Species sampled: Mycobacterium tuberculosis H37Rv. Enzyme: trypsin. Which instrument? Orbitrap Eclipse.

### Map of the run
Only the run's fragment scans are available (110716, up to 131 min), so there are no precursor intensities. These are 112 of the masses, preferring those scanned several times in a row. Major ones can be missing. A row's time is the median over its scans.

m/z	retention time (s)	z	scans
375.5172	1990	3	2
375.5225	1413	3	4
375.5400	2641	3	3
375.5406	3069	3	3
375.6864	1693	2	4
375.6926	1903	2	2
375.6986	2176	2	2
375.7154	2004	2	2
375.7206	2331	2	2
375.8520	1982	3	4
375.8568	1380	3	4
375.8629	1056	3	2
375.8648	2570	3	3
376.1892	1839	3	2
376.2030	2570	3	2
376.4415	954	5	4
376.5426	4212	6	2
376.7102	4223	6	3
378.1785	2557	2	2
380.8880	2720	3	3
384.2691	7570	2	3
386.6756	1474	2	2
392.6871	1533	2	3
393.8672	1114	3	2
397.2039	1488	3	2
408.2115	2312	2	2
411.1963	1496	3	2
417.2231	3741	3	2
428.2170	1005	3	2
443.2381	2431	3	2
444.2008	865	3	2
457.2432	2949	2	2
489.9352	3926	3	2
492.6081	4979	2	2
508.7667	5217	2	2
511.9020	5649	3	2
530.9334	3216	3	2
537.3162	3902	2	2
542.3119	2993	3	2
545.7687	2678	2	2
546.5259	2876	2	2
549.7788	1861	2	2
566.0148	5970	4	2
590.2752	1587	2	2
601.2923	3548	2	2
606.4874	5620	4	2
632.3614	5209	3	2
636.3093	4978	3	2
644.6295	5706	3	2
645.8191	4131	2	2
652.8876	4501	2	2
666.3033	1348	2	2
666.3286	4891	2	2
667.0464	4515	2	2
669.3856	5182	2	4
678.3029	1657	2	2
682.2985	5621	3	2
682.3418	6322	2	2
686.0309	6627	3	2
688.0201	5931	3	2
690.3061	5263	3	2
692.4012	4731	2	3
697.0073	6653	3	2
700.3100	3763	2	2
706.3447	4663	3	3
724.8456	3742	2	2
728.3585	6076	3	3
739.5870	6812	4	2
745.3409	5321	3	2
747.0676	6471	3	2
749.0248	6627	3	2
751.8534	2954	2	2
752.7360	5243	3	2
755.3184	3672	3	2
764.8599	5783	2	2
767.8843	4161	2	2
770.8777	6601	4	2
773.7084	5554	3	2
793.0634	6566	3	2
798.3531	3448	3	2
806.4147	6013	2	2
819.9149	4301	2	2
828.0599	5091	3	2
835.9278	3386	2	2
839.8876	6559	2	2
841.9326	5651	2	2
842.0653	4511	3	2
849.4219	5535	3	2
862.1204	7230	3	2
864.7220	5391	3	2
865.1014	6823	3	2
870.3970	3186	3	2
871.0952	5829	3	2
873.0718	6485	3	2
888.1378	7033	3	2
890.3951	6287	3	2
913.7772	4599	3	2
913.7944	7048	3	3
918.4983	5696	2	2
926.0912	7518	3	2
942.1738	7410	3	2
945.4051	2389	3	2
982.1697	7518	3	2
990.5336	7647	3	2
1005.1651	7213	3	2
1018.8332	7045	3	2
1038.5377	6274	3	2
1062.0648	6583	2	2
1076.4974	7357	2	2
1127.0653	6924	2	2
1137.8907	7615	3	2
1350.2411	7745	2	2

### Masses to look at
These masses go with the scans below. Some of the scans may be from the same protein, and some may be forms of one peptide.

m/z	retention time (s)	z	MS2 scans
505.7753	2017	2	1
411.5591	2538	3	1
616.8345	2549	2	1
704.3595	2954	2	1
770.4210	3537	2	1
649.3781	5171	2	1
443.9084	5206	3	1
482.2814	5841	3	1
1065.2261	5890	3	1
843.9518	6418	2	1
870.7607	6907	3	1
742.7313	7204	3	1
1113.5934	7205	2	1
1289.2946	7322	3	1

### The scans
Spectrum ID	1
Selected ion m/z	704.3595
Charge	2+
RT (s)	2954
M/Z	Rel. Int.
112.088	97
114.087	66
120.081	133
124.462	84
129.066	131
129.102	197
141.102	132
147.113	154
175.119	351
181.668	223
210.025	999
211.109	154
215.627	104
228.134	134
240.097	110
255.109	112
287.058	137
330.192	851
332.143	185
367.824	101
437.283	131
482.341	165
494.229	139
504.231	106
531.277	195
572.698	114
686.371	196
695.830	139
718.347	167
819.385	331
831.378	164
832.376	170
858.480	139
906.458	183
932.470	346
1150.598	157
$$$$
Putative IDs: no confident match

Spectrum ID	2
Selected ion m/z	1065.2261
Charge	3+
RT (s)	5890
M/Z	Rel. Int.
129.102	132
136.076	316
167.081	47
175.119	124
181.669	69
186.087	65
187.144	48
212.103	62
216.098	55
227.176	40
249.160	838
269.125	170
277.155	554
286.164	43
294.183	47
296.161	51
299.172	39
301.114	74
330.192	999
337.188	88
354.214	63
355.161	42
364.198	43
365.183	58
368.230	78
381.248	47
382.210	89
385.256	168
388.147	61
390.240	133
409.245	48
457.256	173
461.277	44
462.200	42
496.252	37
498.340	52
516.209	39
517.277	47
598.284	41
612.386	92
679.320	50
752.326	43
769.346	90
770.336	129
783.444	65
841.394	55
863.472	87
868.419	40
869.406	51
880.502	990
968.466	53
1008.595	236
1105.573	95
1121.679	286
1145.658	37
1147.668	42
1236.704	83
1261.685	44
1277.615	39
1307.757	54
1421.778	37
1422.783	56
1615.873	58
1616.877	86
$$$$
Putative IDs: no reliable match
Part of the spectrum fits: YIIAPNGLSQGDVVESGANADIKPGNNLPLR, 3+, precursor 1064.89. Ions: y1 175.119, b2 277.155, y3 385.256, b3 390.240, b4 461.277, y4 498.340, y5 612.386, y7 783.444, y8 880.502, y9 1008.595, y10 1121.679, y11 1236.704, y13 1421.778

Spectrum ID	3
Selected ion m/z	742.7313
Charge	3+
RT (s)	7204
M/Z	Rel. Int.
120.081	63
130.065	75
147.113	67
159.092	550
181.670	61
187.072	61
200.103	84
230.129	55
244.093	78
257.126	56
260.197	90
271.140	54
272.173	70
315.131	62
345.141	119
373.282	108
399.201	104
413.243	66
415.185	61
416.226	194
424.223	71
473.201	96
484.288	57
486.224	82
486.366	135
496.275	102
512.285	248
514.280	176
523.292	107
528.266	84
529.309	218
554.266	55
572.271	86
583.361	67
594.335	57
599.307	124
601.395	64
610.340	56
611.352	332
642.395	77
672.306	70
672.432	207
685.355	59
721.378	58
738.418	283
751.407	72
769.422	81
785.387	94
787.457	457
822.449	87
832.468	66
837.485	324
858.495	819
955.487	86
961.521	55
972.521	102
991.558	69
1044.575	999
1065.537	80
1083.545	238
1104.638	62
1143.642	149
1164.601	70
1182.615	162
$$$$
Putative IDs:
1) AAGAQLVGTADQVWADADLLLK (prob. 99%)
From: Alanine dehydrogenase (ald, P9WQB1)
Identified fragments:
m/z 147.113: y1
m/z 260.197: y2
m/z 373.282: y3
m/z 486.366: y4
m/z 601.395: y5
m/z 672.432: y6
m/z 787.457: y7
m/z 858.495: y8
m/z 1044.575: y9
m/z 1143.642: y10
m/z 200.103: b3
m/z 271.140: b4
m/z 399.201: b5
m/z 512.285: b6
m/z 611.352: b7
m/z 769.422: b9
m/z 955.487: b11
m/z 1083.545: b12
m/z 1182.615: b13
m/z 514.280: y9-NH3 2+
m/z 685.355: y12-NH3 2+
m/z 751.407: b9-H2O
m/z 822.449: b10-H2O
m/z 1065.537: b12-H2O
m/z 1164.601: b13-H2O
m/z 484.288: a6
m/z 583.361: a7
m/z 187.072: internal AD
m/z 244.093: internal DQ
m/z 257.126: internal GAQ
m/z 315.131: internal ADQ
m/z 345.141: internal GTAD
m/z 413.243: internal ADLL
m/z 415.185: internal DADL
m/z 159.092: imm. W

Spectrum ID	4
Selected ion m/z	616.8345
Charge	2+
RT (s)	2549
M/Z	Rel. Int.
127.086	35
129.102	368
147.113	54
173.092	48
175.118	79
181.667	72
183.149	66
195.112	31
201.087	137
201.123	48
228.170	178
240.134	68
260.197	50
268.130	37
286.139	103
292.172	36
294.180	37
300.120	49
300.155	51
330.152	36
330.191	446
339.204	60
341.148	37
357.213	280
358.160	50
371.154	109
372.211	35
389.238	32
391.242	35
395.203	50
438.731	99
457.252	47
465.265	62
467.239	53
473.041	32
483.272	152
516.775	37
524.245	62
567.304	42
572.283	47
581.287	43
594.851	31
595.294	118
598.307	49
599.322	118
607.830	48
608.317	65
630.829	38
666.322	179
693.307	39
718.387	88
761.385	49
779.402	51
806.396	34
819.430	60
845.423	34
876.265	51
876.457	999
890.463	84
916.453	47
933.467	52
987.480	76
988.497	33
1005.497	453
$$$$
Putative IDs:
1) VKEPIAAEYGR (prob. 99%)
From: Alanine dehydrogenase (ald, P9WQB1)
Identified fragments:
m/z 175.118: y1
m/z 395.203: y3
m/z 524.245: y4
m/z 666.322: y6
m/z 779.402: y7
m/z 876.457: y8
m/z 438.731: y8 2+
m/z 1005.497: y9
m/z 567.304: y10 2+
m/z 228.170: b2
m/z 357.213: b3
m/z 987.480: y9-H2O
m/z 339.204: b3-H2O
m/z 607.830: p-H2O 2+
m/z 608.317: p-NH3 2+
m/z 173.092: internal AE-CO
m/z 201.087: internal AE

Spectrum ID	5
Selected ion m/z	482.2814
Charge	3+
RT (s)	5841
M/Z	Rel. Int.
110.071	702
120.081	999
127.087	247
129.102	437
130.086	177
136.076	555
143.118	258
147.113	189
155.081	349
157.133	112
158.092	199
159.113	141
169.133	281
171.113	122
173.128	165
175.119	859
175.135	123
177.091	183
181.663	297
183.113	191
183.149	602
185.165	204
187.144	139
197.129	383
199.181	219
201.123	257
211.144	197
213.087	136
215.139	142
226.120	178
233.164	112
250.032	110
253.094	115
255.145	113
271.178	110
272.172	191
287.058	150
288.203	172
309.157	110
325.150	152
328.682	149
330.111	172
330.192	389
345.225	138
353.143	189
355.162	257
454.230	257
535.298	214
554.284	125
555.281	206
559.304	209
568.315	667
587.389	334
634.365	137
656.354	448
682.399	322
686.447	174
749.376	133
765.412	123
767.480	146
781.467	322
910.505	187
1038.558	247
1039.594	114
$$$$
Putative IDs:
1) VPLPGAEVISHGLR (prob. 99%)
From: UPF0053 protein Rv2366c (Rv2366c, P9WFP1)
Identified fragments:
m/z 175.119: y1
m/z 288.203: y2
m/z 345.225: y3
m/z 682.399: y6
m/z 781.467: y7
m/z 910.505: y8
m/z 568.315: y11 2+
m/z 197.129: b2
m/z 158.092: y1-NH3
m/z 271.178: y2-NH3
m/z 559.304: y11-H2O 2+
m/z 169.133: a2
m/z 226.120: internal PGA
m/z 355.162: internal PGAE
m/z 454.230: internal PGAEV
m/z 110.071: imm. H

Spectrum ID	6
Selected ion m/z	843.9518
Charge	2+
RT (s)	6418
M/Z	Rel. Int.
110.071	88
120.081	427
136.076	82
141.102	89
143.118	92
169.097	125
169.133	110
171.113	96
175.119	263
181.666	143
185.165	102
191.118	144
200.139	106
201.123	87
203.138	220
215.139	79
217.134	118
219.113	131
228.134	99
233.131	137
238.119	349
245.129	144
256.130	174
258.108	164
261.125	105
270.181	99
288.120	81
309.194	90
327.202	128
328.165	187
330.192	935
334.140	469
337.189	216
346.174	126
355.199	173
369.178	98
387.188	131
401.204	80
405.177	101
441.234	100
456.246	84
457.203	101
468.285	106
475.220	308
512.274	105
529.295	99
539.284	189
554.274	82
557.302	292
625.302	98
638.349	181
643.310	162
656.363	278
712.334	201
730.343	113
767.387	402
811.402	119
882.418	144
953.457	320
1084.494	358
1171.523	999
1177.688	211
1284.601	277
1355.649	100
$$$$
Putative IDs:
1) VATDLGVPFTEPASVLA (prob. 90%)
From: Alanine dehydrogenase (ald, P9WQB1)
Identified fragments:
m/z 203.138: y2
m/z 171.113: b2
m/z 387.188: b4
m/z 656.363: b7
m/z 369.178: b4-H2O
m/z 539.284: b6-H2O
m/z 638.349: b7-H2O
m/z 143.118: a2
m/z 120.081: imm. F
Likely also present: FADALSMADNVMTFR, 2+, precursor 844.89. Ions: y1 175.119, b2 219.113, b3 334.140, b4 405.177, y4 554.274, y6 767.387, y7 882.418, y8 953.457, y9 1084.494, y10 1171.523, y11 1284.601, y12 1355.649

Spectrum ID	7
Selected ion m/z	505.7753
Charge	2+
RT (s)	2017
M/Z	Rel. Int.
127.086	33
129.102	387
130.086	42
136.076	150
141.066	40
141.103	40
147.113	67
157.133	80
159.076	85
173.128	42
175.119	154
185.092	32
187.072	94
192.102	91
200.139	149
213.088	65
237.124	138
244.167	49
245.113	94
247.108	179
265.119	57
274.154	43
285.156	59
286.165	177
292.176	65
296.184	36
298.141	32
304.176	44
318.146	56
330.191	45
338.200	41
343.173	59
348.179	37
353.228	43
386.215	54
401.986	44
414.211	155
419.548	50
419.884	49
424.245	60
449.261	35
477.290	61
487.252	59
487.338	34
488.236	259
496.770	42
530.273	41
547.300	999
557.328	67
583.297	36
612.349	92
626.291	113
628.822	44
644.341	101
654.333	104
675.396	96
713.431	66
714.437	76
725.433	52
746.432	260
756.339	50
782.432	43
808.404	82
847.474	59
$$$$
Putative IDs:
1) YTAKPGAFR (prob. 99%)
From: Encapsulin nanocompartment protein Rv1762c (Rv1762c, O06797)
Identified fragments:
m/z 175.119: y1
m/z 547.300: y5
m/z 274.154: y5 2+
m/z 675.396: y6
m/z 338.200: y6 2+
m/z 746.432: y7
m/z 847.474: y8
m/z 424.245: y8 2+
m/z 265.119: b2
m/z 304.176: y2-H2O
m/z 530.273: y5-NH3
m/z 247.108: b2-H2O
m/z 318.146: b3-H2O
m/z 237.124: a2
m/z 496.770: p-H2O 2+
m/z 136.076: imm. Y
Likely also present: RGEAPDENSPEAIK, 3+, precursor 504.91. Ions: y1 147.113, b3 343.173, b4 414.211, y5 557.328, b6 626.291

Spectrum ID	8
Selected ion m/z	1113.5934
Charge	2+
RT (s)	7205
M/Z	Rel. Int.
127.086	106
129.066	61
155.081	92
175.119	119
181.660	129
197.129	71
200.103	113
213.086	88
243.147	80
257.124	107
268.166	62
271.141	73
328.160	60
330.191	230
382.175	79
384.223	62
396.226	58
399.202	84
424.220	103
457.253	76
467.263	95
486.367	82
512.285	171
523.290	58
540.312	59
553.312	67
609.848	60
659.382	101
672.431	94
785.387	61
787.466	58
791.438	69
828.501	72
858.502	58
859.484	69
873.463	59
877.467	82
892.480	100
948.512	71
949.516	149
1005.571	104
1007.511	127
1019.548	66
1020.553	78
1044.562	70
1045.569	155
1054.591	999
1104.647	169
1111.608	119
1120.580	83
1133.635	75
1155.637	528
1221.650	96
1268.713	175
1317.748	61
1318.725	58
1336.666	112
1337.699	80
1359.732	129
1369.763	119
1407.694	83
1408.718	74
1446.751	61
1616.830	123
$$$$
The same neutral mass as scan 3, at another charge and at about the same time. Recurring here: that scan's b4, b5, b6, y4, y6, y7, y8 and y9.
Putative IDs:
1) AAGAQLVGTADQVWADADLLLK (prob. 90%)
From: Alanine dehydrogenase (ald, P9WQB1)
Identified fragments:
m/z 486.367: y4
m/z 672.431: y6
m/z 787.466: y7
m/z 858.502: y8
m/z 1044.562: y9
m/z 200.103: b3
m/z 271.141: b4
m/z 399.202: b5
m/z 512.285: b6
m/z 382.175: b5-NH3
m/z 243.147: a4

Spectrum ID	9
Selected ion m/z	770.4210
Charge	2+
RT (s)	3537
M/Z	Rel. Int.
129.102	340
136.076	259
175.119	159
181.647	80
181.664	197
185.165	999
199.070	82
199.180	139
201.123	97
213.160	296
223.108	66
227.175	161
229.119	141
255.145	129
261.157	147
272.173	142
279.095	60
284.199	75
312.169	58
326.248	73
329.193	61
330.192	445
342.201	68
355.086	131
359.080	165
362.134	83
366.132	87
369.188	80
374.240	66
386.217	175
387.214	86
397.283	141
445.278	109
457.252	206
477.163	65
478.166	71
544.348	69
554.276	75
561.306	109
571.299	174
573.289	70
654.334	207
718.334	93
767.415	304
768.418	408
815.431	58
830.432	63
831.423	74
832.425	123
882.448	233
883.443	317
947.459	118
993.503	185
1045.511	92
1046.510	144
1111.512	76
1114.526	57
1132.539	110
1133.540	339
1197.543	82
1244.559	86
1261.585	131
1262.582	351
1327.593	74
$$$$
Putative IDs: unknown
Part of the spectrum fits: IVESYDLM[Oxidation]NAGGPR, 2+, precursor 769.37. Ions: y1 175.119, b2 213.160, y2 272.173, y3 329.193, b3 342.201, y4 386.217, y5 457.252, y6 571.299, y7 718.334

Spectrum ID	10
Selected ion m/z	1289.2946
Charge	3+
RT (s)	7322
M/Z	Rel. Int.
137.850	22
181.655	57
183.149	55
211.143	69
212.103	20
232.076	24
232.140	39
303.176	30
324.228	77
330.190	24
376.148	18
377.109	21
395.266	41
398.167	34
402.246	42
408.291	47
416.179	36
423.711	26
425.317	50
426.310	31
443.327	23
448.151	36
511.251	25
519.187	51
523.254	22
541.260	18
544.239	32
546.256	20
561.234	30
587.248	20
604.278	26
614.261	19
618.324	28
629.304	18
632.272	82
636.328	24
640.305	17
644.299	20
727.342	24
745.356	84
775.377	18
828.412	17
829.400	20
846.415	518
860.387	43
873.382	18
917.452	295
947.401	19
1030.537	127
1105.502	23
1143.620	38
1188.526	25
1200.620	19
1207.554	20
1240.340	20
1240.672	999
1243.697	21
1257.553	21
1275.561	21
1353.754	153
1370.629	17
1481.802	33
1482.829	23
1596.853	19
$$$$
Putative IDs:
1) AC[Carbamidomethyl]TDALLDSGTTSIAYETVQTADGALPLLAPMSEVAGR (prob. 99%)
From: Alanine dehydrogenase (ald, P9WQB1)
Identified fragments:
m/z 232.140: y2
m/z 303.176: y3
m/z 402.246: y4
m/z 618.324: y6
m/z 846.415: y8
m/z 423.711: y8 2+
m/z 917.452: y9
m/z 1030.537: y10
m/z 1143.620: y11
m/z 1240.672: y12
m/z 1353.754: y13
m/z 1596.853: y16
m/z 232.076: b2
m/z 448.151: b4
m/z 519.187: b5
m/z 632.272: b6
m/z 745.356: b7
m/z 860.387: b8
m/z 614.261: b6-H2O
m/z 727.342: b7-H2O
m/z 1188.526: b12-H2O
m/z 1275.561: b13-H2O
m/z 604.278: a6
m/z 183.149: internal LP-CO
m/z 211.143: internal LP
m/z 324.228: internal LPL
m/z 395.266: internal ALPL
m/z 416.179: internal QTAD

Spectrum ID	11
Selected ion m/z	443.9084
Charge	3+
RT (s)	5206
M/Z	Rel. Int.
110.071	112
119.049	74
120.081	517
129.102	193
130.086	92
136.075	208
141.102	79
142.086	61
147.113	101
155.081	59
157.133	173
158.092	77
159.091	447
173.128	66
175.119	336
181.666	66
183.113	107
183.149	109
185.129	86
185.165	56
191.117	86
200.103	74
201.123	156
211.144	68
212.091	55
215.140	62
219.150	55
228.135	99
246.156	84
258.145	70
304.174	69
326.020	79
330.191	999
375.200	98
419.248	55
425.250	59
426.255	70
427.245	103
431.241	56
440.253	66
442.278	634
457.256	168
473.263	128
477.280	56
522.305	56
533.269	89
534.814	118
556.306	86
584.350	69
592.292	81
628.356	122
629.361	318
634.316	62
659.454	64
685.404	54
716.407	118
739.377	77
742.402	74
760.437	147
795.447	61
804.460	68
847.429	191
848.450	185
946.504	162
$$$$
Putative IDs:
1) LAAQVGAYHLMR (prob. 99%)
From: Alanine dehydrogenase (ald, P9WQB1)
Identified fragments:
m/z 175.119: y1
m/z 419.248: y3
m/z 556.306: y4
m/z 847.429: y7
m/z 946.504: y8
m/z 185.129: b2
m/z 158.092: y1-NH3
m/z 522.305: b6-H2O
m/z 157.133: a2
m/z 110.071: imm. H
m/z 136.075: imm. Y

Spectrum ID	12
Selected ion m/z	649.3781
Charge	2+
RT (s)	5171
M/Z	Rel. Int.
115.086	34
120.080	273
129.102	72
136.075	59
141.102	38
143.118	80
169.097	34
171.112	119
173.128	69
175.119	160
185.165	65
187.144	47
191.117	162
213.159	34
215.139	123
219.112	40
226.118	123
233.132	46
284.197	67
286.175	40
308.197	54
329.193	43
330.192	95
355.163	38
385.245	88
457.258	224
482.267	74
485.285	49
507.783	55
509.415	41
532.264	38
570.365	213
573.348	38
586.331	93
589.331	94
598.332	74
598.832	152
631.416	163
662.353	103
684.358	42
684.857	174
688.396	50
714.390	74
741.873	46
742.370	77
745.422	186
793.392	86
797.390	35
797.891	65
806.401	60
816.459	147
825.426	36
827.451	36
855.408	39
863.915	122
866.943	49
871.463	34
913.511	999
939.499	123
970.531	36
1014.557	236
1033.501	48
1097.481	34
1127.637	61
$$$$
Putative IDs:
1) VAITPAGVAELTR (prob. 99%)
From: Alanine dehydrogenase (ald, P9WQB1)
Identified fragments:
m/z 175.119: y1
m/z 589.331: y5
m/z 688.396: y6
m/z 745.422: y7
m/z 816.459: y8
m/z 913.511: y9
m/z 457.258: y9 2+
m/z 1014.557: y10
m/z 507.783: y10 2+
m/z 1127.637: y11
m/z 171.112: b2
m/z 284.197: b3
m/z 385.245: b4
m/z 143.118: a2
m/z 141.102: internal PA-CO
m/z 169.097: internal PA
m/z 187.144: internal IT-CO
m/z 215.139: internal IT
m/z 226.118: internal PAG
m/z 286.175: internal AIT
Likely also present: VLPPLPQEMPQQTGVGPR, 3+, precursor 648.68. Ions: b2 213.159, y3 329.193, y5 485.285, y6 586.331, y7 714.390, y9 939.499

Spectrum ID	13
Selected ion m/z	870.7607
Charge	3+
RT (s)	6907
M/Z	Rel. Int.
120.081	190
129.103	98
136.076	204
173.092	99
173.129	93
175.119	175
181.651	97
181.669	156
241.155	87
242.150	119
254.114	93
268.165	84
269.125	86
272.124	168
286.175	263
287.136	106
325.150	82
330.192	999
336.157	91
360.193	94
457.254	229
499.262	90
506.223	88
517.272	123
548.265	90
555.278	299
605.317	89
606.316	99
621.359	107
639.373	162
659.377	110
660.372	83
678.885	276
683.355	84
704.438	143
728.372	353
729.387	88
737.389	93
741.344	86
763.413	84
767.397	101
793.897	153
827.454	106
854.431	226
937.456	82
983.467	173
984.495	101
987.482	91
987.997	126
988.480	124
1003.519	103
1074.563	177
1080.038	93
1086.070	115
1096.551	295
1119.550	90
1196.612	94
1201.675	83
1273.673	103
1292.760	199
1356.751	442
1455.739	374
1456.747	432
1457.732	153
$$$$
Putative IDs:
1) TSTYALTNATMPYVLELADHGWR (prob. 90%)
From: Alanine dehydrogenase (ald, P9WQB1)
Identified fragments:
m/z 175.119: y1
m/z 555.278: y4
m/z 741.344: y6
m/z 854.431: y7
m/z 983.467: y8
m/z 1096.551: y9
m/z 1455.739: y12
m/z 728.372: y12 2+
m/z 793.897: y13 2+
m/z 987.482: y17 2+
m/z 272.124: b3-H2O
m/z 506.223: b5-H2O
m/z 268.165: internal ALT-H2O
m/z 269.125: internal TNA-H2O
m/z 286.175: internal ALT
m/z 287.136: internal TNA
m/z 336.157: internal TYA
m/z 360.193: internal PYV
m/z 136.076: imm. Y
m/z 1456.747: y12 M+1

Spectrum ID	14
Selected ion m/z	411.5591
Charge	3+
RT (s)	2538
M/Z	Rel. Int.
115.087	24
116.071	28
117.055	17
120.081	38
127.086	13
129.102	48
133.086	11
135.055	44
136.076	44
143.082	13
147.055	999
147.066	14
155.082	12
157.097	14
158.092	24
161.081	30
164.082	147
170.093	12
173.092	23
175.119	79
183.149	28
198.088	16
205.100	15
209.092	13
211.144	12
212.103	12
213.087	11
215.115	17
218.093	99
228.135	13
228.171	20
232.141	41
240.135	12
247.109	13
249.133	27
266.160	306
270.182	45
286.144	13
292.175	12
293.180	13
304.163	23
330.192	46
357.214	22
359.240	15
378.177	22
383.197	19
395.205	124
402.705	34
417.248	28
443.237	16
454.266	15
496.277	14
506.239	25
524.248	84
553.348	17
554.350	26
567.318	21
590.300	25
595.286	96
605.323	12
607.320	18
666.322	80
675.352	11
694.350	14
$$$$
Same neutral mass as scan 4, in a different charge state and at about the same time. Recurring here: that scan's b2, b3, y1, y3, y4 and y6.
Putative IDs:
1) VKEPIAAEYGR (prob. 99%)
From: Alanine dehydrogenase (ald, P9WQB1)
Identified fragments:
m/z 175.119: y1
m/z 232.141: y2
m/z 395.205: y3
m/z 524.248: y4
m/z 595.286: y5
m/z 666.322: y6
m/z 228.171: b2
m/z 357.214: b3
m/z 454.266: b4
m/z 158.092: y1-NH3
m/z 215.115: y2-NH3
m/z 378.177: y3-NH3
m/z 506.239: y4-H2O
m/z 211.144: b2-NH3
m/z 136.076: imm. Y

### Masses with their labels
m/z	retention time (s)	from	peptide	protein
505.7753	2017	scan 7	YTAKPGAFR	Rv1762c
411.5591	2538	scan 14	VKEPIAAEYGR	ald
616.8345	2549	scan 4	VKEPIAAEYGR	ald
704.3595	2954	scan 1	no label	-
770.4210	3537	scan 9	no label	-
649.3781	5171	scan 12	VAITPAGVAELTR	ald
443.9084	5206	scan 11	LAAQVGAYHLMR	ald
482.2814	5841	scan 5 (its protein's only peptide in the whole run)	VPLPGAEVISHGLR	Rv2366c (rests on one peptide)
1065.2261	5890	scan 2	no label	-
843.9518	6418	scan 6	VATDLGVPFTEPASVLA	ald
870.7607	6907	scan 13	TSTYALTNATMPYVLELADHGWR	ald
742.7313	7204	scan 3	AAGAQLVGTADQVWADADLLLK	ald
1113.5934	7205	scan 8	AAGAQLVGTADQVWADADLLLK	ald
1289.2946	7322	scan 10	AC[Carbamidomethyl]TDALLDSGTTSIAYETVQTADGALPLLAPMSEVAGR	ald

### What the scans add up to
- Scans 3, 4, 6, 8, 10, 11, 12, 13 and 14: 7 peptides of Alanine dehydrogenase (ald, P9WQB1). These scans cover residues 16-28, 52-84, 102-151, 308-330 and 355-371 of its 371 residues.